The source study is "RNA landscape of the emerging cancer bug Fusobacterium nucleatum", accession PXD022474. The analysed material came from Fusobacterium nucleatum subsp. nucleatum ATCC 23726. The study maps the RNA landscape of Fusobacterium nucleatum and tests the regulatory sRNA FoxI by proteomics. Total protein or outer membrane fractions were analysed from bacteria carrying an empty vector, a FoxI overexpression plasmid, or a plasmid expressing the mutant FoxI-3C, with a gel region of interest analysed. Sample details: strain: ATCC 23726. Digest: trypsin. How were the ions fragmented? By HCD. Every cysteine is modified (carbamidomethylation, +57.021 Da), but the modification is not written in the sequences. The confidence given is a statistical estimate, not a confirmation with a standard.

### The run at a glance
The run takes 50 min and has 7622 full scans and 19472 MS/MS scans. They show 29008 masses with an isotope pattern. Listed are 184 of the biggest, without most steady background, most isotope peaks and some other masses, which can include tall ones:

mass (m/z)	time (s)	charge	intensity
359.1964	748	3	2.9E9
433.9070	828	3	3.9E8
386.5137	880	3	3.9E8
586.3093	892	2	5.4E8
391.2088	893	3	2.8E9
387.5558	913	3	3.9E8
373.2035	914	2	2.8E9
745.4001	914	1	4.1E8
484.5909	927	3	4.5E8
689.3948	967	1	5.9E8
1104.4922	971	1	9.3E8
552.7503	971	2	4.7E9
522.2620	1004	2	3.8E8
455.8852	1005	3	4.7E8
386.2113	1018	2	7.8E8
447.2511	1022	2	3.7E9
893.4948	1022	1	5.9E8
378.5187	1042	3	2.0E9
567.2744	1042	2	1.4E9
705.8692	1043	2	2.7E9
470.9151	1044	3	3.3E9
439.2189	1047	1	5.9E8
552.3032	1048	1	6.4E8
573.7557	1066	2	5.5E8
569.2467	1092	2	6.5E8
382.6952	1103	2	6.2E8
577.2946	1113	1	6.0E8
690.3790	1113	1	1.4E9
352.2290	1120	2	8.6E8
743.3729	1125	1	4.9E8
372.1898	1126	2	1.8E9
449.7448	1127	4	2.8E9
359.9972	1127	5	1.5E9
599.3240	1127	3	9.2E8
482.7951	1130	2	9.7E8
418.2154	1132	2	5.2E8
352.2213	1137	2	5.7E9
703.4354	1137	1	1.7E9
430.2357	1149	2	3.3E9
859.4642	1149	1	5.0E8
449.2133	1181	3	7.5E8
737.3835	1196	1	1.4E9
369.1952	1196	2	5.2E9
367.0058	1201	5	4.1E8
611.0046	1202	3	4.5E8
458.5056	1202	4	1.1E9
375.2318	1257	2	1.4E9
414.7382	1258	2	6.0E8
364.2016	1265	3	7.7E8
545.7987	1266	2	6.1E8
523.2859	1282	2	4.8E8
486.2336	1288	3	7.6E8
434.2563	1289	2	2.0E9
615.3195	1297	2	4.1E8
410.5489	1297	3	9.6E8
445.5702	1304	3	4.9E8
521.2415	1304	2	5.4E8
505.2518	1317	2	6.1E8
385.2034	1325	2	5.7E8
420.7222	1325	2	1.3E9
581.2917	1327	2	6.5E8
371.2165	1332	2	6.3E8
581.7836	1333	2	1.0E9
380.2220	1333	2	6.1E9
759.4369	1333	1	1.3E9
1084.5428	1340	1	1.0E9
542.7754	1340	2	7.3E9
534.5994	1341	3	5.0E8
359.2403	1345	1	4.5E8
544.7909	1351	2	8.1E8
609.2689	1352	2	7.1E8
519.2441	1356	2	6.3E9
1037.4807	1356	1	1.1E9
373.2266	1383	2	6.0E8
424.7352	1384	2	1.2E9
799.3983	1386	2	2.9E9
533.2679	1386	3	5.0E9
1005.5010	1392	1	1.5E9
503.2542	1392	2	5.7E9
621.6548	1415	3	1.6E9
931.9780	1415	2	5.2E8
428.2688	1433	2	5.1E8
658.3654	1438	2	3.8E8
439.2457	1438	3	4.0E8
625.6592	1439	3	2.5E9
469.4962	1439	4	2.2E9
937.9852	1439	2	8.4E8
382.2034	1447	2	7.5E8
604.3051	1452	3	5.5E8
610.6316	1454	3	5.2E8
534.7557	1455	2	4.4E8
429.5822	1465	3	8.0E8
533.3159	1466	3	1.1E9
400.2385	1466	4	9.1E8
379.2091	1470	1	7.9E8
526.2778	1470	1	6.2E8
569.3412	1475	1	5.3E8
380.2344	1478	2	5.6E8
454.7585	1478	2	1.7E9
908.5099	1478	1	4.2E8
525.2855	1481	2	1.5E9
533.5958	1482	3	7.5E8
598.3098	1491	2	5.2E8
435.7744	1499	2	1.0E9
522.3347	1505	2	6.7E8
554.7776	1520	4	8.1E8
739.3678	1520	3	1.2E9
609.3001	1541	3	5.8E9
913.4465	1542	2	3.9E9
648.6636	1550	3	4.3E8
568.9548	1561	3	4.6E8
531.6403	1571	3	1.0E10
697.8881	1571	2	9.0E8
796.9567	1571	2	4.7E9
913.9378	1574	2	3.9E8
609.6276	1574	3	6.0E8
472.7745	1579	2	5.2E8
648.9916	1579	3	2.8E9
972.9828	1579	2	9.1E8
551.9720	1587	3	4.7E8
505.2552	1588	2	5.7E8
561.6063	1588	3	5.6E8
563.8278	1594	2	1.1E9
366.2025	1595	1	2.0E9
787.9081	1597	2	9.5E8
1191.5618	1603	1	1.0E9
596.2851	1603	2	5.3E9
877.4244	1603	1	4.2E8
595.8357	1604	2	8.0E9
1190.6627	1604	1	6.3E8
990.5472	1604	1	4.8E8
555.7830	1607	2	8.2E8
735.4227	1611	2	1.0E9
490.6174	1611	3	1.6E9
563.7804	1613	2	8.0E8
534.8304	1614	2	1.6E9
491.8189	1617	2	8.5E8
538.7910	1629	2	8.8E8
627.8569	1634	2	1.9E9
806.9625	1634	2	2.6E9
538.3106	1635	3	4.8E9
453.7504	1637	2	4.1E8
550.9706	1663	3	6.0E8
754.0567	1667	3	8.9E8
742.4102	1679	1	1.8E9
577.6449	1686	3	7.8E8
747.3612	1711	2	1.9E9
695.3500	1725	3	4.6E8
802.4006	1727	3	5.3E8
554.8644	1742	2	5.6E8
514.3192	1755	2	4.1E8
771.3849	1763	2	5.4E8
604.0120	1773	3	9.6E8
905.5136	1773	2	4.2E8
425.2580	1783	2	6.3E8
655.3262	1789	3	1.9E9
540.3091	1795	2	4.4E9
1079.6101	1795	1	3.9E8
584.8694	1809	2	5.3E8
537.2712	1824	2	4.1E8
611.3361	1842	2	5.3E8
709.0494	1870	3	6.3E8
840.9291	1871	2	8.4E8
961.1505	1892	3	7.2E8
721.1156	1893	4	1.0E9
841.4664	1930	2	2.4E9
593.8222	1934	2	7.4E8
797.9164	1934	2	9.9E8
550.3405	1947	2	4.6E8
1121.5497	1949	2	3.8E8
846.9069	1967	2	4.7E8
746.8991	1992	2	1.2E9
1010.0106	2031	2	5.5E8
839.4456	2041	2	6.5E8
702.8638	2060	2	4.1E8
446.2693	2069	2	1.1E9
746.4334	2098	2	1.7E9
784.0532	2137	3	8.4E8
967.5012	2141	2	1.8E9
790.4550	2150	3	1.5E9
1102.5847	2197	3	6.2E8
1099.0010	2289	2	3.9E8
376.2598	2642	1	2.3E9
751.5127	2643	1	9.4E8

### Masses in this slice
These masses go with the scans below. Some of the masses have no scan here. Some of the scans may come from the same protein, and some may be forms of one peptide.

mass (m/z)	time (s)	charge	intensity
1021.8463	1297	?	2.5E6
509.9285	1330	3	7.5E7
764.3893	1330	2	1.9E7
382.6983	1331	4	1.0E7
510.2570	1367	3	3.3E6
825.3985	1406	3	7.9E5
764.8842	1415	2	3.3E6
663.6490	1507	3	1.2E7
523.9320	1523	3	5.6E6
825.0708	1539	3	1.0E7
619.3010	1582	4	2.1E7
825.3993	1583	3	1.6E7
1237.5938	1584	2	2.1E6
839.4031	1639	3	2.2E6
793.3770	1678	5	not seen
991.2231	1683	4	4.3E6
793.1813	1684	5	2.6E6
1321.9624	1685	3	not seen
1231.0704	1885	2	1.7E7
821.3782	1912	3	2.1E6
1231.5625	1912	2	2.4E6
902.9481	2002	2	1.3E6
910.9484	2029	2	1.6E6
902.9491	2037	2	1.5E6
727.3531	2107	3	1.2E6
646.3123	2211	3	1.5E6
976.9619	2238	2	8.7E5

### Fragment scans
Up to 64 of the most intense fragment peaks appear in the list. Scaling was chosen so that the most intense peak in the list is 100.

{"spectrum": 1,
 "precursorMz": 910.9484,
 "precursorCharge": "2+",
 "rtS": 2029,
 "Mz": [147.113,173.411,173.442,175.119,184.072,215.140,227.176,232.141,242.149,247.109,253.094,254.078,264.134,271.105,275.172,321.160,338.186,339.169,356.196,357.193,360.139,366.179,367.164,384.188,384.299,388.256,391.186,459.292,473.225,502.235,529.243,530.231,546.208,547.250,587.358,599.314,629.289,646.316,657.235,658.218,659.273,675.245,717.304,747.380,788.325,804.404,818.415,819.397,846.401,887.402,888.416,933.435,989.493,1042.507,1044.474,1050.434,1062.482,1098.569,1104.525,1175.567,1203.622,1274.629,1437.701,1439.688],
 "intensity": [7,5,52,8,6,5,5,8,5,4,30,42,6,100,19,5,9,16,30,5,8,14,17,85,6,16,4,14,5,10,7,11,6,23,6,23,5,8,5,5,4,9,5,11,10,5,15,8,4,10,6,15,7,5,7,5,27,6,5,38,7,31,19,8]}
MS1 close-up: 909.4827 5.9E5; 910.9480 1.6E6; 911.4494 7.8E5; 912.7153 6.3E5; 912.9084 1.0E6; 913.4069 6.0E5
Proposed peptide: unassigned

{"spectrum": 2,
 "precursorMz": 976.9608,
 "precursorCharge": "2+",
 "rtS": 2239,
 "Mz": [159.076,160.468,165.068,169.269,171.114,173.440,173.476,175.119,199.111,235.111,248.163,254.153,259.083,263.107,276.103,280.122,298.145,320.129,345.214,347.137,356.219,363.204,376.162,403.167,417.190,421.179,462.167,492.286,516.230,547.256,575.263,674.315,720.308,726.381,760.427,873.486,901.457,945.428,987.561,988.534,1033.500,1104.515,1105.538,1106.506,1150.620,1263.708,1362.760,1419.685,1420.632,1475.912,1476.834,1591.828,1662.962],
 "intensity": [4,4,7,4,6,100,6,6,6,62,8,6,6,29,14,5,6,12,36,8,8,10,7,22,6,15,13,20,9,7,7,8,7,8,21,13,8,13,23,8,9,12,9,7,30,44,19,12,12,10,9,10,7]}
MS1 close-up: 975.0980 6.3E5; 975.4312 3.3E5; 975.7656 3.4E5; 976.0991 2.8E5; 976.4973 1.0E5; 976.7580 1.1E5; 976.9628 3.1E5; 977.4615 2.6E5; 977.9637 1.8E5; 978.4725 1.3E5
Proposed peptide: M[Dioxidation]VGTLSDIACFSFFPTK
Confidence in the match: 0.85
Fragment annotation:
- a2, 235.111
- y2, 248.163
- b2, 263.107
- b3, 320.129
- y3, 345.214
- b4-H2O, 403.167
- b4, 421.179
- y4, 492.286
- y6, 726.381
- y8, 1033.500
- y9, 1104.515
- y12, 1419.685

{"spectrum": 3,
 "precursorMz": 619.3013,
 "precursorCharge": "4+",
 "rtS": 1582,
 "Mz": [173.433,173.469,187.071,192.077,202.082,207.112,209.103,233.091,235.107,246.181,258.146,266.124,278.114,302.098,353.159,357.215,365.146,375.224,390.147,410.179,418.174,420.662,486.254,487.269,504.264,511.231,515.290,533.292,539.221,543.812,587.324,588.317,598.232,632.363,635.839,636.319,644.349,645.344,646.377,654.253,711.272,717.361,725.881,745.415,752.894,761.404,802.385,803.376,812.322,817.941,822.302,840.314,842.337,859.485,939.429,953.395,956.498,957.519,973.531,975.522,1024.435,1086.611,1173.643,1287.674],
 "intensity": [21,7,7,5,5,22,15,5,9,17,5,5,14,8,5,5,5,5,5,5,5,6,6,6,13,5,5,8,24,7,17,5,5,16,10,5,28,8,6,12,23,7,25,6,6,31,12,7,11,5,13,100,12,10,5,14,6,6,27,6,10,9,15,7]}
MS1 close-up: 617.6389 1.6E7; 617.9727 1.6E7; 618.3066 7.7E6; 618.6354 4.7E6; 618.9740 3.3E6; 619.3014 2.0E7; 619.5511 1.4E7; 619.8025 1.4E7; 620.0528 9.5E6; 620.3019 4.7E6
Proposed peptide: AHGSGEN[Deamidated]GEIAYNSLNNIKEEVK
Confidence in the match: 0.98
Fragment annotation:
- internal-GE, 187.071
- internal-NS, 202.082
- internal-AY-CO, 207.112
- b2, 209.103
- internal-AY, 235.107
- y2, 246.181
- internal-KE, 258.146
- b3, 266.124
- internal-YN, 278.114
- internal-GEN[Deamidated], 302.098
- b4, 353.159
- y3-H2O, 357.215
- internal-YNS, 365.146
- y3, 375.224
- b5, 410.179
- b9++, 420.662
- y4-H2O, 486.254
- y8++, 487.269
- y4, 504.264
- b6, 539.221
- y9++, 543.812
- y10++, 587.324
- y5, 632.363
- y11-NH3++, 635.839
- y11++, 644.349
- b7, 654.253
- b8, 711.272
- y12-NH3++, 717.361
- y12++, 725.881
- y13-NH3++, 752.894
- y13++, 761.404
- a9, 812.322
- y14++, 817.941
- b9-H2O, 822.302
- b9, 840.314
- y7, 859.485
- b10, 953.395
- y8-NH3, 956.498
- y8, 973.531
- b11, 1024.435
- y9, 1086.611
- y10, 1173.643

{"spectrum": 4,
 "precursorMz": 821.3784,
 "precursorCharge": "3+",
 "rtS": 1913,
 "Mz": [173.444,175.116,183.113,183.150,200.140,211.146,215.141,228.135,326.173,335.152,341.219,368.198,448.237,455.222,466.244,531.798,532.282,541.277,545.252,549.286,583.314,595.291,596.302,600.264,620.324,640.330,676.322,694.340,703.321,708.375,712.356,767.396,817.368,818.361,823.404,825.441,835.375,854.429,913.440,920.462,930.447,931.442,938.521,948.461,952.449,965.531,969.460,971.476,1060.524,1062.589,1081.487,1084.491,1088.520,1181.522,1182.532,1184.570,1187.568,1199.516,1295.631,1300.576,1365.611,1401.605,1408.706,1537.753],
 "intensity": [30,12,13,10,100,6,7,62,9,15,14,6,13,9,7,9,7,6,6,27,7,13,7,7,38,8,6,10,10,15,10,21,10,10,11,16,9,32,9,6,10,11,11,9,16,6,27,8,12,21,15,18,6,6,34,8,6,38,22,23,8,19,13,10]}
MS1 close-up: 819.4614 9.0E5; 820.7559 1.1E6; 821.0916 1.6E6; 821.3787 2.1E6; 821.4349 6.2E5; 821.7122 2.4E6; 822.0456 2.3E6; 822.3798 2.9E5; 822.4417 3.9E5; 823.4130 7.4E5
Proposed peptide: NLGTYGDGGLITTN[Deamidated]DDSFATICR
Confidence in the match: 0.99
Fragment annotation:
- y1, 175.116
- a2, 200.140
- internal-IT, 215.141
- b2, 228.135
- y2, 335.152
- internal-GGLI, 341.219
- b4-H2O, 368.198
- y3, 448.237
- y4, 549.286
- y10++, 600.264
- y5, 620.324
- b7-H2O, 703.321
- y6, 767.396
- b9-H2O, 817.368
- b9, 835.375
- y7, 854.429
- a10, 920.462
- b10-H2O, 930.447
- b10-NH3, 931.442
- b10, 948.461
- y8, 969.460
- y9, 1084.491
- y10-H2O, 1181.522
- y10, 1199.516
- y11, 1300.576
- y12, 1401.605

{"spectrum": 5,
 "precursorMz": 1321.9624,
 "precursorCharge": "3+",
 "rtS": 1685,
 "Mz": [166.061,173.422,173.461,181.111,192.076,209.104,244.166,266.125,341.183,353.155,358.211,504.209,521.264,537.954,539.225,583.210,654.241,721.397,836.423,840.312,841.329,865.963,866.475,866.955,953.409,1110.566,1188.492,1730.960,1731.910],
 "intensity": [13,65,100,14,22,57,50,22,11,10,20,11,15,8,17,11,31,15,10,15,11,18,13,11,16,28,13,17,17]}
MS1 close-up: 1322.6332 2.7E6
Proposed peptide: AHGSGEN[Deamidated]GEIAYNSLNNIKEEVKVDNQVDDTVYNPK with an M+2 precursor
Confidence in the match: 0.90
Fragment annotation:
- a2, 181.111
- b2, 209.104
- y2, 244.166
- b3, 266.125
- y3-NH3, 341.183
- b4, 353.155
- y3, 358.211
- b11-NH3++, 504.209
- y4, 521.264
- b6, 539.225
- b7, 654.241
- y6, 721.397
- y7, 836.423
- b9, 840.312
- b10, 953.409

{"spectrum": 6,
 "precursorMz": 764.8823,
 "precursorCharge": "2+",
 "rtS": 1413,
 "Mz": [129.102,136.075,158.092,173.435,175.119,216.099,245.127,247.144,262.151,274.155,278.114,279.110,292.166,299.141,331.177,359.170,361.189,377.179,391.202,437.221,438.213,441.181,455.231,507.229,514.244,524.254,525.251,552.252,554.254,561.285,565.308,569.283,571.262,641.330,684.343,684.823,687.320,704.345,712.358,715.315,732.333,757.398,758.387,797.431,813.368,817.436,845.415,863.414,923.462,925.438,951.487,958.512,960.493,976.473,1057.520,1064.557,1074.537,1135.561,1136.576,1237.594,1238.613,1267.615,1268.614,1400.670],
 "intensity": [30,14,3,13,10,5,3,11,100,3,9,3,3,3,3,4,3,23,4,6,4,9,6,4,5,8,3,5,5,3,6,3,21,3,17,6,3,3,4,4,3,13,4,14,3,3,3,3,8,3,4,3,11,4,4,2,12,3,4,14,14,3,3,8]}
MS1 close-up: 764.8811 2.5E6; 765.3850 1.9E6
Proposed peptide: KYYNYLIGHN[Deamidated]SR
Confidence in the match: 0.99
Fragment annotation:
- imm(Y), 136.075
- y1-NH3, 158.092
- y1, 175.119
- y2-NH3, 245.127
- y2, 262.151
- b2-H2O, 274.155
- internal-YN, 278.114
- b2, 292.166
- y3-H2O, 359.170
- y3, 377.179
- internal-NYL, 391.202
- b3-H2O, 437.221
- internal-YYN, 441.181
- b3, 455.231
- y4, 514.244
- b4-NH3, 552.252
- b4, 569.283
- y5, 571.262
- y6, 684.343
- a5, 704.345
- b5-NH3, 715.315
- b5, 732.333
- y7, 797.431
- b6, 845.415
- b7, 958.512
- y8, 960.493
- y9-NH3, 1057.520
- y9, 1074.537
- b9-NH3, 1135.561
- y10, 1237.594
- b10, 1267.615
- b10 iso1, 1268.614
- y11, 1400.670

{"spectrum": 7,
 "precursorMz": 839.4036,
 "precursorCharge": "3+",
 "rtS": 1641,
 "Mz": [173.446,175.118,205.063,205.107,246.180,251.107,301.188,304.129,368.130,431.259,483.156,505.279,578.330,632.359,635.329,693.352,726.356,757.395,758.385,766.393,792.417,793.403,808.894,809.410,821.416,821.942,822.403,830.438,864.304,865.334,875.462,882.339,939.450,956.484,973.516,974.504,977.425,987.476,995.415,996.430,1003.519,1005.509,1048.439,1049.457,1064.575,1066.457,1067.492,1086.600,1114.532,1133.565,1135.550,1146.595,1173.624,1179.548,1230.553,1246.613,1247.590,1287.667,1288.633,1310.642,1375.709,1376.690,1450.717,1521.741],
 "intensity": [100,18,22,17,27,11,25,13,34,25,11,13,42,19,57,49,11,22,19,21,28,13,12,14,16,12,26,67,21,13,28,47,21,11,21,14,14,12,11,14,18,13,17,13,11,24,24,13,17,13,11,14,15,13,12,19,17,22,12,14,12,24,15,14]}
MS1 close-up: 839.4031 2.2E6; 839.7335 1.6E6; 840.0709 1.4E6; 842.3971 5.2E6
Proposed peptide: [Carbamyl]-AHGSGENGEIAYNSLNNIKEEVK
Confidence in the match: 0.30
Fragment annotation:
- y2, 246.180
- y10-H2O++, 578.330
- y5, 632.359
- y11-H2O++, 635.329
- y14-NH3++, 809.410
- b9-H2O, 864.304
- b9, 882.339
- y8-NH3, 956.484
- y8, 973.516
- b10-H2O, 977.425
- b10, 995.415
- b11-H2O, 1048.439
- b11, 1066.457
- y9, 1086.600
- y10, 1173.624
- y11, 1287.667
- y12, 1450.717

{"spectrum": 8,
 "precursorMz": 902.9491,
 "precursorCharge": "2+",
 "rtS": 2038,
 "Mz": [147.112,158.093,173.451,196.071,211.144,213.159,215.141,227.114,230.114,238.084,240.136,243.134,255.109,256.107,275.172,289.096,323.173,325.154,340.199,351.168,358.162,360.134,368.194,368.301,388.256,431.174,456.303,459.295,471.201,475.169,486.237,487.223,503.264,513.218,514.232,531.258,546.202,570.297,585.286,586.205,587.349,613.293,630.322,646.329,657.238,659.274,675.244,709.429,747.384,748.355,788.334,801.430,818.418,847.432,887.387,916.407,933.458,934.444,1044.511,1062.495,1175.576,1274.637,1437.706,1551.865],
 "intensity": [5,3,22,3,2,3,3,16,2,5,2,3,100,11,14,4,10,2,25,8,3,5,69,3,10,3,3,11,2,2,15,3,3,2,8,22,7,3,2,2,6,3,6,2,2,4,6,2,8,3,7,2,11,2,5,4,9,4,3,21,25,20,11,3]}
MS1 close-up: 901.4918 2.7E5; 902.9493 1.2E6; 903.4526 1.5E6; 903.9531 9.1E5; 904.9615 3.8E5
Proposed peptide: [Delta:H(2)C(2)]-NNLYVIEDACQAIGAK
Confidence in the match: 0.80
Fragment annotation:
- y1, 147.112
- internal-VI, 213.159
- internal-IE-CO, 215.141
- a2, 227.114
- b2-NH3, 238.084
- internal-IE, 243.134
- b2, 255.109
- y3, 275.172
- internal-CQ, 289.096
- a3, 340.199
- b3-NH3, 351.168
- internal-IED, 358.162
- internal-ACQ, 360.134
- b3, 368.194
- y4, 388.256
- internal-ACQA, 431.174
- y5, 459.295
- a4, 503.264
- b4-NH3, 514.232
- b4, 531.258
- y6, 587.349
- b5-NH3, 613.293
- b5, 630.322
- y7, 747.384
- y8, 818.418
- y9, 933.458
- y10, 1062.495
- y11, 1175.576
- y12, 1274.637
- y13, 1437.706

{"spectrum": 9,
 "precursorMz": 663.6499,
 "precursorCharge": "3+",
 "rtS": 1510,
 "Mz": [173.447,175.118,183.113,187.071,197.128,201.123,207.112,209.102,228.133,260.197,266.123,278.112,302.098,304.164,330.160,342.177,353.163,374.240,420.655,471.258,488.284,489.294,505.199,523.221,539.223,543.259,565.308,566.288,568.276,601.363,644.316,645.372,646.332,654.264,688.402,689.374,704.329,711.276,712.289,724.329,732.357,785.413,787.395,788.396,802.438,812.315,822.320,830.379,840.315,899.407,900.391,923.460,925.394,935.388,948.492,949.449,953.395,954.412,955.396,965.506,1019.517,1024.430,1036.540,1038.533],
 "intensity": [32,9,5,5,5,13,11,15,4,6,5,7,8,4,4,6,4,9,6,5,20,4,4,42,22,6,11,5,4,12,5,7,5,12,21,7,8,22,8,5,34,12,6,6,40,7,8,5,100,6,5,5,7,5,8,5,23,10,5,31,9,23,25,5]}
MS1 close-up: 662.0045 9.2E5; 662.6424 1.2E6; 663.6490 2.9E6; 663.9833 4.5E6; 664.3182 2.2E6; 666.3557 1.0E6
Against scan 3, the neutral mass is about 485.25 Da lighter. The peaks in common include scan 3's b3, b4, b6, b8, b9, b9++, b10 and b11. Moved by the same mass: scan 3's y7 to 374.240 (y3 here), y8 to 488.284 (y4 here), y9 to 601.363 (y5 here), y10 to 688.402 (y6 here).
Proposed peptide: AHGSGEN[Deamidated]GEIAYNSLNNIK
Confidence in the match: 0.95
Fragment annotation:
- internal-SL-H2O, 183.113
- internal-GE, 187.071
- internal-SL, 201.123
- b2, 209.102
- internal-LN, 228.133
- y2, 260.197
- b3, 266.123
- internal-YN, 278.112
- internal-GEN[Deamidated], 302.098
- internal-LNN, 342.177
- b4, 353.163
- y3, 374.240
- b9++, 420.655
- y4-NH3, 471.258
- y4, 488.284
- b6, 539.223
- y5, 601.363
- y6, 688.402
- b8, 711.276
- y7-NH3, 785.413
- y7, 802.438
- a9, 812.315
- b9, 840.315
- b10-H2O, 935.388
- y8-NH3, 948.492
- b10, 953.395
- y8, 965.506
- y9-NH3, 1019.517
- b11, 1024.430
- y9, 1036.540

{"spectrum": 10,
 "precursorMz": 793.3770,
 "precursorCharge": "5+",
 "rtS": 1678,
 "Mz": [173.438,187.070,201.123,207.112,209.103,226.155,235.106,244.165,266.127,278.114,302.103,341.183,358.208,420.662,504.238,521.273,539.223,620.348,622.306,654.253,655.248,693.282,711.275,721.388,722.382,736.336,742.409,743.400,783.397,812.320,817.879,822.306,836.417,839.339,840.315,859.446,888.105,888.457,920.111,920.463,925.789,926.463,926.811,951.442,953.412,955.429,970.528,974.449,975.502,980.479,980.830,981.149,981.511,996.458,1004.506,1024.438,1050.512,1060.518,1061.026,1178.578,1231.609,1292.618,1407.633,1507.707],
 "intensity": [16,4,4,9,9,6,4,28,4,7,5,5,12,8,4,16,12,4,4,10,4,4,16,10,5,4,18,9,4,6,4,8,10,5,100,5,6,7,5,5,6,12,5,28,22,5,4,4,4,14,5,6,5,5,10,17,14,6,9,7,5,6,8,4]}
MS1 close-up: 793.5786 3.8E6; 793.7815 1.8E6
Proposed peptide: AHGSGEN[Deamidated]GEIAYNSLNNIKEEVKVDNQVDDTVYNPK with an M+1 precursor
Confidence in the match: 0.90
Fragment annotation:
- internal-GE, 187.070
- internal-SL, 201.123
- internal-AY-CO, 207.112
- b2, 209.103
- y2-H2O, 226.155
- internal-AY, 235.106
- y2, 244.165
- b3, 266.127
- internal-YN, 278.114
- y3-NH3, 341.183
- y3, 358.208
- b9++, 420.662
- y4-NH3, 504.238
- y4, 521.273
- b6, 539.223
- y5, 620.348
- b7, 654.253
- b8, 711.275
- y6, 721.388
- a9, 812.320
- b9-H2O, 822.306
- y7, 836.417
- b9, 840.315
- y24+++, 925.789
- y8, 951.442
- b10, 953.412
- b11, 1024.438
- y9, 1050.512
- y18++, 1060.518
- y18++ iso1, 1061.026
- y10, 1178.578
- y11, 1292.618
- y12, 1407.633

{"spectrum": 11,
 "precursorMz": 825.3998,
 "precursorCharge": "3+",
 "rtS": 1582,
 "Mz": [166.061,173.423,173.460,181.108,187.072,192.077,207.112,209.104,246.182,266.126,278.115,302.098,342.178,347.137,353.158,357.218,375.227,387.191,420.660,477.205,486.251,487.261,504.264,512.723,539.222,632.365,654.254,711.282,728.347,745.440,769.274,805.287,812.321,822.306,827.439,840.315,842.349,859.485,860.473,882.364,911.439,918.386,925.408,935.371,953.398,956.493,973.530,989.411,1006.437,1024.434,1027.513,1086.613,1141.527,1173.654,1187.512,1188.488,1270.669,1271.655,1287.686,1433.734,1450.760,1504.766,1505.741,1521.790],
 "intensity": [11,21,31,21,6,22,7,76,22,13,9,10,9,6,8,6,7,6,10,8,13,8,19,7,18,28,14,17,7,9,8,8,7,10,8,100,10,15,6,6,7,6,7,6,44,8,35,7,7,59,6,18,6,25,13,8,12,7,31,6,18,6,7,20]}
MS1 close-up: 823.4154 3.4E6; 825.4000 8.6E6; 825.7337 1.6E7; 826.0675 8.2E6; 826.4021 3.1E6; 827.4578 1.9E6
The same neutral mass as scan 3, at another charge and at about the same time. The peaks in common include that scan's y3, y4, y5, y7, y8, y8++, y9 and y10.
Proposed peptide: AHGSGEN[Deamidated]GEIAYNSLNNIKEEVK
Confidence in the match: 0.98
Fragment annotation:
- a2, 181.108
- internal-GE, 187.072
- b2, 209.104
- y2, 246.182
- b3, 266.126
- internal-YN, 278.115
- internal-GEN[Deamidated], 302.098
- internal-LNN, 342.178
- b8-H2O++, 347.137
- b4, 353.158
- y3-H2O, 357.218
- y3, 375.227
- internal-KEE, 387.191
- b9++, 420.660
- b10++, 477.205
- y4-H2O, 486.251
- y8++, 487.261
- y4, 504.264
- b11++, 512.723
- b6, 539.222
- y5, 632.365
- b7, 654.254
- b8, 711.282
- y6, 745.440
- a9, 812.321
- b9-H2O, 822.306
- b9, 840.315
- y7, 859.485
- a10, 925.408
- b10-H2O, 935.371
- b10, 953.398
- y8-NH3, 956.493
- y8, 973.530
- b11-H2O, 1006.437
- b11, 1024.434
- y9, 1086.613
- y10, 1173.654
- b12, 1187.512
- y11-NH3, 1270.669
- y11, 1287.686
- y12-NH3, 1433.734
- y12, 1450.760
- y13-NH3, 1504.766
- y13, 1521.790

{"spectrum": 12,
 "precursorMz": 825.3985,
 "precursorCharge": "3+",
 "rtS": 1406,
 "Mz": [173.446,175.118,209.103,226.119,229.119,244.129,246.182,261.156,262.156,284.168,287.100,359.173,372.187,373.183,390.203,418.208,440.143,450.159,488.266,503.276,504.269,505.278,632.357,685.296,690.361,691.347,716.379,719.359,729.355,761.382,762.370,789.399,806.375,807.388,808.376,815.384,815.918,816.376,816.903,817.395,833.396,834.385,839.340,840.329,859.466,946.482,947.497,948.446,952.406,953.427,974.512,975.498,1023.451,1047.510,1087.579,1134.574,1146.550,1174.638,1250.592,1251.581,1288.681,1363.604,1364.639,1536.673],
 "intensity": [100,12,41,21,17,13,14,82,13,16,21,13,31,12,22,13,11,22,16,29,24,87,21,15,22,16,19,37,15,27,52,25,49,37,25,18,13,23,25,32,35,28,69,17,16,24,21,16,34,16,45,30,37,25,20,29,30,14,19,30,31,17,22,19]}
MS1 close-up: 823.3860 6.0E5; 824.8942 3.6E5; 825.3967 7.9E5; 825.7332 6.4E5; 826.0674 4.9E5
Same neutral mass as scan 3, in a different charge state, but 3 min earlier. A modification may sit on another residue here, which would move the fragments between the two sites. Shared peaks include scan 3's b2, y2, y4 and y5.
Proposed peptide: AHGSGENGEIAYNSLNN[Deamidated]IKEEVK
Confidence in the match: 0.50
Other possibilities: AHGSGENGEIAYNSLN[Deamidated]NIKEEVK (0.45)
Fragment annotation (first sequence):
- b2, 209.103
- y2, 246.182
- y4, 504.269
- y5, 632.357
- b14-H2O++, 685.296
- b9, 839.340
- b10, 952.406
- y8, 974.512
- b11, 1023.451
- y9, 1087.579
- y10, 1174.638
- y11, 1288.681

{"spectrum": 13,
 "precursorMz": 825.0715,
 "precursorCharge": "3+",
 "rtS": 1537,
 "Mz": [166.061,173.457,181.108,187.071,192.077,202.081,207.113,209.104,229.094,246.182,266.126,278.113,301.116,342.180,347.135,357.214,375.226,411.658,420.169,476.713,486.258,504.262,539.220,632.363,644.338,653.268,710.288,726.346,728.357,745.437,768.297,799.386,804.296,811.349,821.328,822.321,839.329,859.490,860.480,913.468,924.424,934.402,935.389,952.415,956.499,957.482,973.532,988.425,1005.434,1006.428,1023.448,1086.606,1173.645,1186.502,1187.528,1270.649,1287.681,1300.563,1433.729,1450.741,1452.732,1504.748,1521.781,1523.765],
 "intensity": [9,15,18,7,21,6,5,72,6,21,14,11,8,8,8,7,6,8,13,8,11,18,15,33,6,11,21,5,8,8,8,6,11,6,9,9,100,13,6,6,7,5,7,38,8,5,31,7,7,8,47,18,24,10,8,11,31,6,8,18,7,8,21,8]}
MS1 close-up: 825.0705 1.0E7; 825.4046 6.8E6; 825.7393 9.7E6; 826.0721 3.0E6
Against scan 3, the neutral mass is about 0.98 Da lighter. Shared peaks include scan 3's y3, y4, y5, y7, y8, y9, y10 and y11++. Shifted by that mass, divided by the ion's charge: scan 3's b7 to 653.268, b8 to 710.288, b9 to 839.329, b9++ to 420.169, b10 to 952.415.
Proposed peptide: AHGSGENGEIAYNSLNNIKEEVK
Confidence in the match: 0.99
Fragment annotation:
- a2, 181.108
- internal-GE, 187.071
- internal-NS, 202.081
- b2, 209.104
- internal-NN, 229.094
- y2, 246.182
- b3, 266.126
- internal-YN, 278.113
- internal-GEN, 301.116
- internal-LNN, 342.180
- b8-NH3++, 347.135
- y3-H2O, 357.214
- y3, 375.226
- b9-NH3++, 411.658
- b9++, 420.169
- b10++, 476.713
- y4-H2O, 486.258
- y4, 504.262
- b6, 539.220
- y5, 632.363
- y11++, 644.338
- b7, 653.268
- b8, 710.288
- y6, 745.437
- b9-H2O, 821.328
- b9, 839.329
- y7, 859.490
- a10, 924.424
- b10-H2O, 934.402
- b10-NH3, 935.389
- b10, 952.415
- y8-NH3, 956.499
- y8, 973.532
- b11-H2O, 1005.434
- b11-NH3, 1006.428
- b11, 1023.448
- y9, 1086.606
- y10, 1173.645
- b12, 1186.502
- y11-NH3, 1270.649
- y11, 1287.681
- b13, 1300.563
- y12-NH3, 1433.729
- y12, 1450.741
- y13-NH3, 1504.748
- y13, 1521.781

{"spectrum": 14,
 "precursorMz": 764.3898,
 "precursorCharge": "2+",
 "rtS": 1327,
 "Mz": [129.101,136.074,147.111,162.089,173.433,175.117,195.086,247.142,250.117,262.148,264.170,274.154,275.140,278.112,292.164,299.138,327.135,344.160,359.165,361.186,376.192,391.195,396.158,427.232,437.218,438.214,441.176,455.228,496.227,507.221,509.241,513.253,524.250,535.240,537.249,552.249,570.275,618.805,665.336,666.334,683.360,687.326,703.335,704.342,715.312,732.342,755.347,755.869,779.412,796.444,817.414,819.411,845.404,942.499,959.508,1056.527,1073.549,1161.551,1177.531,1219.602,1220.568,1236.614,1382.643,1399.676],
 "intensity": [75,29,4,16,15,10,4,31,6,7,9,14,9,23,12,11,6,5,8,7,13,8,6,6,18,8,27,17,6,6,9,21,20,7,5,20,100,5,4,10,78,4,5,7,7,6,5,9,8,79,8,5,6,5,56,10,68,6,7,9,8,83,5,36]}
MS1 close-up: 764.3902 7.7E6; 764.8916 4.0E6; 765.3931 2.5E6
Relative to scan 6, the neutral mass is about 0.98 Da lighter. The peaks in common include scan 6's b2, b3, b5, y1 and y2. Shifted by that mass: scan 6's y3 to 376.192, y4 to 513.253, y5 to 570.275, y6 to 683.360, y7 to 796.444.
Proposed peptide: KYYNYLIGHNSR
Confidence in the match: 0.99
Fragment annotation:
- imm(Y), 136.074
- y1, 175.117
- internal-GH, 195.086
- internal-YN-CO, 250.117
- y2, 262.148
- a2, 264.170
- b2-H2O, 274.154
- b2-NH3, 275.140
- internal-YN, 278.112
- b2, 292.164
- internal-YY-CO, 299.138
- internal-YY, 327.135
- y3-NH3, 359.165
- y3, 376.192
- internal-NYL, 391.195
- a3, 427.232
- b3-H2O, 437.218
- internal-YYN, 441.176
- b3, 455.228
- y4-NH3, 496.227
- y4, 513.253
- b4-NH3, 552.249
- y5, 570.275
- y10++, 618.805
- y6-NH3, 666.334
- y6, 683.360
- a5, 704.342
- b5-NH3, 715.312
- b5, 732.342
- parent-NH3++, 755.869
- y7-NH3, 779.412
- y7, 796.444
- y8, 959.508
- y9-NH3, 1056.527
- y9, 1073.549
- y10-NH3, 1219.602
- y10, 1236.614
- y11-NH3, 1382.643
- y11, 1399.676

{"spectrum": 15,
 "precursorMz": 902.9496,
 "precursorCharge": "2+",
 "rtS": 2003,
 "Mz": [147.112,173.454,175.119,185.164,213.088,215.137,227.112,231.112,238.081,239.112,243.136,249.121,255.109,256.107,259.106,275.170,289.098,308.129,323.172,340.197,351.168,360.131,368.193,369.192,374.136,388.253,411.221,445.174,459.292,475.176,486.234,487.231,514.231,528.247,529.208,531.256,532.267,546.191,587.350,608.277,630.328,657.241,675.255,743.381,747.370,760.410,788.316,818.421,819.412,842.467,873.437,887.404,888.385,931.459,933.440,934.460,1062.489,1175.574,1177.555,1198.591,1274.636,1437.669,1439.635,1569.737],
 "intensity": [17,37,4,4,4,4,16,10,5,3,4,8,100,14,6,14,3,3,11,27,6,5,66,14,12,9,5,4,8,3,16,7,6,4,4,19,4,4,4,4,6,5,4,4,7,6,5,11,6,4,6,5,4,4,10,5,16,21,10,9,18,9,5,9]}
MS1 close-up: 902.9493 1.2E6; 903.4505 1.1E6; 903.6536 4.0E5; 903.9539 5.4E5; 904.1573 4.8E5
Proposed peptide: [Delta:H(2)C(2)]-NNLYVIEDACQAIGAK
Confidence in the match: 0.85
Fragment annotation:
- y1, 147.112
- internal-IE-CO, 215.137
- a2, 227.112
- b2-NH3, 238.081
- internal-IE, 243.136
- b2, 255.109
- y3, 275.170
- internal-CQ, 289.098
- a3, 340.197
- b3-NH3, 351.168
- internal-ACQ, 360.131
- b3, 368.193
- y4, 388.253
- y5, 459.292
- b4-NH3, 514.231
- b4, 531.256
- y6, 587.350
- b5, 630.328
- y7, 747.370
- y8, 818.421
- y9, 933.440
- y10, 1062.489
- y11, 1175.574
- y12, 1274.636
- b14-H2O, 1569.737

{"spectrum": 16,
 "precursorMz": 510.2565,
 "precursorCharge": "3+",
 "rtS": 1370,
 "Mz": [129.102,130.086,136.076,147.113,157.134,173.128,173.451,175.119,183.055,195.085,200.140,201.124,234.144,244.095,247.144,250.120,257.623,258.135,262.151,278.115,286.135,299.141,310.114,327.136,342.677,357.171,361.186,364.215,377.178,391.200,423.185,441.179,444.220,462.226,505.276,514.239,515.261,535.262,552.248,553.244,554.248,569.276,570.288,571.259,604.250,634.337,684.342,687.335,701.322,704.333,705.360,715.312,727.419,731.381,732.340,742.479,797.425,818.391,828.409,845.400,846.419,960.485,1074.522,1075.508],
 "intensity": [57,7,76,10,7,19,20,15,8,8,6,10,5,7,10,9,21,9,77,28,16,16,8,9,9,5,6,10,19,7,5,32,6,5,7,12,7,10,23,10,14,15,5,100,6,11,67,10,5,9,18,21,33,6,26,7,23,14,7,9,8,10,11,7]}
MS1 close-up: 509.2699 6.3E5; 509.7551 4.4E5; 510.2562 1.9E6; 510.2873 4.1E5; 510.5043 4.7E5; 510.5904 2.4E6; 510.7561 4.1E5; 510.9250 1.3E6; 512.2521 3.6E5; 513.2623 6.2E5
The same neutral mass as scan 6, in a different charge state. Shared peaks include scan 6's y2, y3, y4, y5, y6, y7, y8 and y9.
Proposed peptide: KYYNYLIGHN[Deamidated]SR
Confidence in the match: 0.99
Fragment annotation:
- imm(Y), 136.076
- y1, 175.119
- internal-YN-CO, 250.120
- y4++, 257.623
- y2, 262.151
- internal-YN, 278.115
- y5++, 286.135
- internal-YY-CO, 299.141
- internal-GHN[Deamidated], 310.114
- internal-YY, 327.136
- y6++, 342.677
- y3, 377.178
- internal-NYL, 391.200
- internal-YYN, 441.179
- y4, 514.239
- b4-NH3, 552.248
- y5-H2O, 553.244
- b4, 569.276
- y5, 571.259
- y6, 684.342
- b5-NH3, 715.312
- b5, 732.340
- y7, 797.425
- b6-NH3, 828.409
- y8, 960.485
- y9, 1074.522

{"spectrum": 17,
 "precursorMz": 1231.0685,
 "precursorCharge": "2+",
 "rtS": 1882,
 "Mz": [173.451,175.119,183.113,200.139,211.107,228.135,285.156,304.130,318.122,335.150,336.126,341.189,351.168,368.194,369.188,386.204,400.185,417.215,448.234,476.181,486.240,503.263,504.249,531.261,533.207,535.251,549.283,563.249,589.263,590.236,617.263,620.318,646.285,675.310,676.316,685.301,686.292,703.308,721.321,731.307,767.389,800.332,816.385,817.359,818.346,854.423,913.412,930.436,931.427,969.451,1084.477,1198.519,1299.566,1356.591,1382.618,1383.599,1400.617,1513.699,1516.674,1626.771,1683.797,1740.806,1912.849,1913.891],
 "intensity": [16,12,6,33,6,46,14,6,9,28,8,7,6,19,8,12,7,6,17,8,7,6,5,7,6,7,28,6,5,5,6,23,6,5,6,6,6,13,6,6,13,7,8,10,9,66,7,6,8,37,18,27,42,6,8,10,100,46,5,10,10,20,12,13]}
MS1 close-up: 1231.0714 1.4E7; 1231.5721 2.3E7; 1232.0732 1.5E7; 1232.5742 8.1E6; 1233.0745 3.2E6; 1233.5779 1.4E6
Compared with scan 4, the neutral mass is about 0.99 Da lighter. The peaks in common include scan 4's y2, y3, y4, y5, y6, y7, y8 and y9. Moved by the same mass: that scan's y10 to 1198.519, y11 to 1299.566, y12 to 1400.617.
Proposed peptide: NLGTYGDGGLITTNDDSFATICR
Confidence in the match: 0.99
Fragment annotation:
- y1, 175.119
- a2, 200.139
- b2-NH3, 211.107
- b2, 228.135
- b3, 285.156
- y2-NH3, 318.122
- y2, 335.150
- b4-H2O, 368.194
- b4, 386.204
- y3, 448.234
- b5-H2O, 531.261
- y4, 549.283
- b6-NH3, 589.263
- y5, 620.318
- b7-H2O, 703.308
- b7, 721.321
- y6, 767.389
- b9-H2O, 817.359
- y7, 854.423
- b10-H2O, 930.436
- b10-NH3, 931.427
- y8, 969.451
- y9, 1084.477
- y10, 1198.519
- y11, 1299.566
- y12-H2O, 1382.618
- y12-NH3, 1383.599
- y12, 1400.617
- y13, 1513.699
- y14, 1626.771
- y15, 1683.797
- y16, 1740.806
- b19, 1912.849

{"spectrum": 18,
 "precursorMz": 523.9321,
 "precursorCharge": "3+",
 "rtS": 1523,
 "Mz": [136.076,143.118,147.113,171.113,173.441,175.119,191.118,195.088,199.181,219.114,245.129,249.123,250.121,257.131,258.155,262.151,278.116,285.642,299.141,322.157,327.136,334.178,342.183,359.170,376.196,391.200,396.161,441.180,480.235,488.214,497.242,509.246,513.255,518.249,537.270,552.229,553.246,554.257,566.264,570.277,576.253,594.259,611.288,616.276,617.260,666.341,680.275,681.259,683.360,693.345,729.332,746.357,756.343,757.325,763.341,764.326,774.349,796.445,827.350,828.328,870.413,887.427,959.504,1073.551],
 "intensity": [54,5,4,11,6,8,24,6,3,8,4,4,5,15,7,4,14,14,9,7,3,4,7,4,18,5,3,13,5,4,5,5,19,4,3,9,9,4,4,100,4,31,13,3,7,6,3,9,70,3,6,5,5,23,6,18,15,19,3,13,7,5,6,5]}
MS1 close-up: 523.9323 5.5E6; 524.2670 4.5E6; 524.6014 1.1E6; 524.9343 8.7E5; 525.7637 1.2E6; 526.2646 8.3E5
Compared with scan 14, this peptide measures about 42.01 Da heavier. Shared peaks include scan 14's y2, y3, y4, y5, y6, y7, y8 and y9. Moved by the same mass: scan 14's b2 to 334.178, b3 to 497.242, b5 to 774.349.
Proposed peptide: [Acetyl]-KYYNYLIGHNSR
Confidence in the match: 0.90
Fragment annotation:
- imm(Y), 136.076
- a1, 143.118
- b1, 171.113
- y1, 175.119
- internal-GH, 195.088
- y2-NH3, 245.129
- b3++, 249.123
- internal-YN-CO, 250.121
- y4++, 257.131
- y2, 262.151
- internal-YN, 278.116
- y5++, 285.642
- internal-YY-CO, 299.141
- internal-YY, 327.136
- b2, 334.178
- y6++, 342.183
- y3-NH3, 359.170
- y3, 376.196
- internal-NYL, 391.200
- internal-GHNS, 396.161
- internal-YYN, 441.180
- b3, 497.242
- y4, 513.255
- y5-NH3, 553.246
- y5, 570.277
- b4-NH3, 594.259
- b4, 611.288
- y6-NH3, 666.341
- y6, 683.360
- a5, 746.357
- b5-H2O, 756.343
- b5-NH3, 757.325
- b5, 774.349
- y7, 796.445
- b6-NH3, 870.413
- b6, 887.427
- y8, 959.504
- y9, 1073.551

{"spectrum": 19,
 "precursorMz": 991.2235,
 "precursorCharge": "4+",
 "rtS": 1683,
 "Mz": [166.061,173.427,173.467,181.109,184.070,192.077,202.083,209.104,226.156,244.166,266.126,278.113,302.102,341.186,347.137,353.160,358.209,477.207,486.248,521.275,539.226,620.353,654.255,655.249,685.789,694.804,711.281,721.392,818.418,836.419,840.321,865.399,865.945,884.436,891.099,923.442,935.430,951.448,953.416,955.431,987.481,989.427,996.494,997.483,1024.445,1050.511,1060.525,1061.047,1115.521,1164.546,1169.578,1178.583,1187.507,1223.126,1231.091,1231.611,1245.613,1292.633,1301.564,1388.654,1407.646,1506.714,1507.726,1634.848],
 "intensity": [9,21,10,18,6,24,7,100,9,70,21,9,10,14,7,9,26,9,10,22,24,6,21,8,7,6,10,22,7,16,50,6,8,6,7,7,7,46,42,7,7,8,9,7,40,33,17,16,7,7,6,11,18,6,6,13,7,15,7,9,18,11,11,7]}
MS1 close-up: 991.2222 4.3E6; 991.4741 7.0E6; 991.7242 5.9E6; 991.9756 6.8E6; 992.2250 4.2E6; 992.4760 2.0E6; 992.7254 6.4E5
Against scan 11, this peptide measures about 1487.69 Da heavier. Shared peaks include that scan's b6, b7, b8, b9, b10, b10++, b11 and b12. Moved by the same mass, divided by the ion's charge: that scan's y8++ to 1231.091 (y21++ here).
Proposed peptide: AHGSGEN[Deamidated]GEIAYNSLNNIKEEVKVDNQVDDTVYNPK
Confidence in the match: 0.98
Fragment annotation:
- a2, 181.109
- internal-NS, 202.083
- b2, 209.104
- y2-H2O, 226.156
- y2, 244.166
- b3, 266.126
- internal-YN, 278.113
- internal-GEN[Deamidated], 302.102
- y3-NH3, 341.186
- b8-H2O++, 347.137
- b4, 353.160
- y3, 358.209
- b10++, 477.207
- y4, 521.275
- b6, 539.226
- y5, 620.353
- b7, 654.255
- b14-H2O++, 685.789
- b14++, 694.804
- b8, 711.281
- y6, 721.392
- y7-H2O, 818.418
- y7, 836.419
- b9, 840.321
- y16-NH3++, 923.442
- y8, 951.448
- b10, 953.416
- y17-H2O++, 987.481
- y17++, 996.494
- b11, 1024.445
- y9, 1050.511
- y18++, 1060.525
- b22++, 1164.546
- y10, 1178.583
- b12, 1187.507
- y21++, 1231.091
- y11, 1292.633
- b13, 1301.564
- y12, 1407.646
- y13, 1506.714
- y13 iso1, 1507.726

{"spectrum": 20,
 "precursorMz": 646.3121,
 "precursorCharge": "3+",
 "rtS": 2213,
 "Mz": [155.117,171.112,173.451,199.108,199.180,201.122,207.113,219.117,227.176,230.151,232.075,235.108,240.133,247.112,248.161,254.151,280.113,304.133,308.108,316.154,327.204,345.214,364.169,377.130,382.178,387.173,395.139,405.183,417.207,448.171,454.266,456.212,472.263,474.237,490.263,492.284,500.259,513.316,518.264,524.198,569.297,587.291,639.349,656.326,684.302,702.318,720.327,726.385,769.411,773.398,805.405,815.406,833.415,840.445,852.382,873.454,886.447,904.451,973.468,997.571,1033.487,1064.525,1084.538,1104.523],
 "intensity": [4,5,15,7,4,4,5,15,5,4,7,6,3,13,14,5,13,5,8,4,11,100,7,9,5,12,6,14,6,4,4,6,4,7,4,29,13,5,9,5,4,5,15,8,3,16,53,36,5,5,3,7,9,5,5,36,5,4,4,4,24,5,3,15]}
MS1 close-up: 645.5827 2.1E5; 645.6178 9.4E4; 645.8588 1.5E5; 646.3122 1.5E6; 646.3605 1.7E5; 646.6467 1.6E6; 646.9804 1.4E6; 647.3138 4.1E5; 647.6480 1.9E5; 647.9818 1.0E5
Against scan 2, this peptide measures about 15.99 Da lighter. The peaks in common include scan 2's y2, y3, y4, y6, y8 and y9. Moved by the same mass: scan 2's b2 to 247.112, b3 to 304.133, b4 to 405.183.
Proposed peptide: M[Oxidation]VGTLSDIACFSFFPTK
Confidence in the match: 0.99
Fragment annotation:
- internal-PT-CO, 171.112
- internal-PT, 199.108
- internal-LS, 201.122
- internal-FS-CO, 207.113
- a2, 219.117
- y2-H2O, 230.151
- internal-AC, 232.075
- internal-FS, 235.108
- b2, 247.112
- y2, 248.161
- internal-CF-CO, 280.113
- b3, 304.133
- internal-CF, 308.108
- internal-LSD, 316.154
- y3-H2O, 327.204
- y3, 345.214
- internal-FSF-H2O, 364.169
- internal-CFS-H2O, 377.130
- internal-FSF, 382.178
- b4-H2O, 387.173
- internal-CFS, 395.139
- b4, 405.183
- b5-CH4SO, 454.266
- y4, 492.284
- b5-H2O, 500.259
- b5, 518.264
- b6-H2O, 587.291
- y5, 639.349
- b7-CH4SO, 656.326
- b7-H2O, 702.318
- b7, 720.327
- y6, 726.385
- b8-CH4SO, 769.411
- b8-H2O, 815.406
- b8, 833.415
- b9-CH4SO, 840.445
- y7, 873.454
- b9-H2O, 886.447
- b9, 904.451
- y8, 1033.487
- y9, 1104.523

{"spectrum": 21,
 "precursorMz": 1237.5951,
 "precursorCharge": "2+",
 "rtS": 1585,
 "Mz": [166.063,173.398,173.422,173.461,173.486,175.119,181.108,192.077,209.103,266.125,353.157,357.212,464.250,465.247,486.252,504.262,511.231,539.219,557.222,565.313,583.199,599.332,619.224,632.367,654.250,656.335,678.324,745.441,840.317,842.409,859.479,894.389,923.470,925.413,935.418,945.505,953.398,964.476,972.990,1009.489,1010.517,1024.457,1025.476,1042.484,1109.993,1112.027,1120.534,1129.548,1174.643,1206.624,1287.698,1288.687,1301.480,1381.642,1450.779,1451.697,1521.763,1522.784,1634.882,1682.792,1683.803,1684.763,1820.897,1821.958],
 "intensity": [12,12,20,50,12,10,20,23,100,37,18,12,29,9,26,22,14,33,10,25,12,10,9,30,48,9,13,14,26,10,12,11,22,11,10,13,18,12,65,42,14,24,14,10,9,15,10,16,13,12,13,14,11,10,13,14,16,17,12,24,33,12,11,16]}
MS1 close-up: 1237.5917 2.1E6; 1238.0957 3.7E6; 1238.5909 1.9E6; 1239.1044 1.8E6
Same neutral mass as scan 3, at another charge and at about the same time. The peaks in common include that scan's b4, b6, b7, b9, b10, y4, y5 and y7.
Proposed peptide: AHGSGEN[Deamidated]GEIAYNSLNNIKEEVK
Confidence in the match: 0.98
Fragment annotation:
- a2, 181.108
- b2, 209.103
- b3, 266.125
- b4, 353.157
- y3-H2O, 357.212
- y4-H2O, 486.252
- y4, 504.262
- a6, 511.231
- b6, 539.219
- y5, 632.367
- b7, 654.250
- y6, 745.441
- b9, 840.317
- y7, 859.479
- b10, 953.398
- y11, 1287.698
- y12, 1450.779
- y13, 1521.763
- y14, 1634.882

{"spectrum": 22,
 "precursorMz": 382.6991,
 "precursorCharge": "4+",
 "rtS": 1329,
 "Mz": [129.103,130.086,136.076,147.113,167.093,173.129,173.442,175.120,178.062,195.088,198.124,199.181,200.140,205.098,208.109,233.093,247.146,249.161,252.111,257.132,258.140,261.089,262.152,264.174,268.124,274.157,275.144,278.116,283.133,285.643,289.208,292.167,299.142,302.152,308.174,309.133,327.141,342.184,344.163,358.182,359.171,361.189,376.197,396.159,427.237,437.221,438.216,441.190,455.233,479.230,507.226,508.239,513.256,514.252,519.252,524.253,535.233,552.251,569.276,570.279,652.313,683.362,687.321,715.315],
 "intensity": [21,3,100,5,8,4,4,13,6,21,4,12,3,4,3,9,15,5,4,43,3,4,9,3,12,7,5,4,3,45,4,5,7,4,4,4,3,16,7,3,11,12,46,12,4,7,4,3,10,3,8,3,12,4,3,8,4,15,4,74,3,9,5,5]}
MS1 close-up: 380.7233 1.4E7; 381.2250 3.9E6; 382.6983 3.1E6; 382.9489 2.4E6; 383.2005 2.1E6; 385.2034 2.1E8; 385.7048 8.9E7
Same neutral mass as scan 14, at another charge and at about the same time. Recurring here: scan 14's b2, b3, y1, y2, y3, y4, y5 and y6.
Proposed peptide: KYYNYLIGHNSR
Confidence in the match: 0.99
Fragment annotation:
- imm(Y), 136.076
- internal-GH-CO, 167.093
- y1, 175.120
- internal-GH, 195.088
- internal-HN, 252.111
- y4++, 257.132
- y2, 262.152
- a2, 264.174
- b2-H2O, 274.157
- b2-NH3, 275.144
- internal-YN, 278.116
- y5++, 285.643
- b2, 292.167
- internal-IGH, 308.174
- internal-GHN, 309.133
- y6++, 342.184
- y3-H2O, 358.182
- y3-NH3, 359.171
- y3, 376.197
- a3, 427.237
- b3-H2O, 437.221
- b3, 455.233
- y4, 513.256
- b4-NH3, 552.251
- b4, 569.276
- y5, 570.279
- y6, 683.362
- b5-NH3, 715.315

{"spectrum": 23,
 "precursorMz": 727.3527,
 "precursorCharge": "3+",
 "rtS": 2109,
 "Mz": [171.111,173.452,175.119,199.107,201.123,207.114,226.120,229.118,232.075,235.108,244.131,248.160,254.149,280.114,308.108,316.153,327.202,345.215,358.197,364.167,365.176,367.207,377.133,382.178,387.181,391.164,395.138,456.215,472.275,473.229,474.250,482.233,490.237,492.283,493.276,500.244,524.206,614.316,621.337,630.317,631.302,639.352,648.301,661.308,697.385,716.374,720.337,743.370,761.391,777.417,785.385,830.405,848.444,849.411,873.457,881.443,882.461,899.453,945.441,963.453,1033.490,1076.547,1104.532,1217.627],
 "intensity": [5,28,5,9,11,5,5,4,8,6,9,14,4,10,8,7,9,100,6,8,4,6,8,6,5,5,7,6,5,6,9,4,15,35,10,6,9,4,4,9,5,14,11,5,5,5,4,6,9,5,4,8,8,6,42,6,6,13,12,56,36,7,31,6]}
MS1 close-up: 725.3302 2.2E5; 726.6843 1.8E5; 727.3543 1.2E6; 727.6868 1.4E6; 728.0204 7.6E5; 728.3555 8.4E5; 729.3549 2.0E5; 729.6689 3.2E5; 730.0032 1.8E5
Against scan 20, this peptide measures about 243.12 Da heavier. Shared peaks include that scan's y2, y3, y4, y5, y7, y8 and y9. Moved by the same mass: scan 20's b2 to 490.237 (b4 here), b4 to 648.301 (b6 here), b5 to 761.391 (b7 here), b7 to 963.453 (b9 here), b8 to 1076.547 (b10 here).
Proposed peptide: DKM[Oxidation]VGTLSDIACFSFFPTK
Confidence in the match: 0.99
Fragment annotation:
- internal-PT, 199.107
- internal-LS, 201.123
- internal-FS-CO, 207.114
- b2-H2O, 226.120
- internal-DI, 229.118
- internal-AC, 232.075
- internal-FS, 235.108
- b2, 244.131
- y2, 248.160
- internal-CF-CO, 280.114
- internal-CF, 308.108
- internal-LSD, 316.153
- y3-H2O, 327.202
- y3, 345.215
- internal-FSF-H2O, 364.167
- internal-FSF, 382.178
- b3, 391.164
- b9-H2O++, 473.229
- b9++, 482.233
- b4, 490.237
- y4, 492.283
- y5-H2O, 621.337
- y5, 639.352
- b6, 648.301
- b7-H2O, 743.370
- b7, 761.391
- b8-H2O, 830.405
- y7, 873.457
- b9-CH4SO, 899.453
- b9-H2O, 945.441
- b9, 963.453
- y8, 1033.490
- b10, 1076.547
- y9, 1104.532
- y10, 1217.627

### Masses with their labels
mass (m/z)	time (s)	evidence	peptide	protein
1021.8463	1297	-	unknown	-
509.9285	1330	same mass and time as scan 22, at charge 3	KYYNYLIGHNSR	degT
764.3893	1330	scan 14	KYYNYLIGHNSR	degT
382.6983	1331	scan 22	KYYNYLIGHNSR	degT
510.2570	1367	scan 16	KYYNYLIGHN[Deamidated]SR	degT
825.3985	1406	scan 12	AHGSGENGEIAYNSLNN[Deamidated]IKEEVK (site uncertain)	degT
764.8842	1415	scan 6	KYYNYLIGHN[Deamidated]SR	degT
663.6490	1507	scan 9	AHGSGEN[Deamidated]GEIAYNSLNNIK	degT
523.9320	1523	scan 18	[Acetyl]-KYYNYLIGHNSR	degT
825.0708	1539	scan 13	AHGSGENGEIAYNSLNNIKEEVK	degT
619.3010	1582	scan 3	AHGSGEN[Deamidated]GEIAYNSLNNIKEEVK	degT
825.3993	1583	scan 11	AHGSGEN[Deamidated]GEIAYNSLNNIKEEVK	degT
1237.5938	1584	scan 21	AHGSGEN[Deamidated]GEIAYNSLNNIKEEVK	degT
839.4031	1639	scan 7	[Carbamyl]-AHGSGENGEIAYNSLNNIKEEVK (only a guess)	degT, if the peptide is right
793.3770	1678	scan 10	AHGSGEN[Deamidated]GEIAYNSLNNIKEEVKVDNQVDDTVYNPK with an M+1 precursor	degT
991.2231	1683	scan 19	AHGSGEN[Deamidated]GEIAYNSLNNIKEEVKVDNQVDDTVYNPK	degT
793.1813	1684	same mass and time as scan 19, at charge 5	AHGSGEN[Deamidated]GEIAYNSLNNIKEEVKVDNQVDDTVYNPK	degT
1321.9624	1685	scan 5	AHGSGEN[Deamidated]GEIAYNSLNNIKEEVKVDNQVDDTVYNPK with an M+2 precursor	degT
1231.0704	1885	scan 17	NLGTYGDGGLITTNDDSFATICR	degT
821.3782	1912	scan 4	NLGTYGDGGLITTN[Deamidated]DDSFATICR	degT
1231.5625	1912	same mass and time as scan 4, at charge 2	NLGTYGDGGLITTN[Deamidated]DDSFATICR	degT
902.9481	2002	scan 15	[Delta:H(2)C(2)]-NNLYVIEDACQAIGAK	degT
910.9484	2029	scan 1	unknown	-
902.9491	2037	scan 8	[Delta:H(2)C(2)]-NNLYVIEDACQAIGAK (uncertain)	degT, if the peptide is right
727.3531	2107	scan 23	DKM[Oxidation]VGTLSDIACFSFFPTK	degT
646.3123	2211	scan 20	M[Oxidation]VGTLSDIACFSFFPTK	degT
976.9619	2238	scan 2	M[Dioxidation]VGTLSDIACFSFFPTK	degT

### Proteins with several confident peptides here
- Scans 2, 3, 4, 5, 6, 9, 10, 11, 12, 13, 14, 15, 16, 17, 18, 19, 20, 21, 22 and 23: 8 peptides of DegT/DnrJ/EryC1/StrS aminotransferase family protein (degT, D5RFH1). These scans cover residues 157-172, 175-216 and 220-267 of its 402 residues. Scans 7 and 8 may belong here too.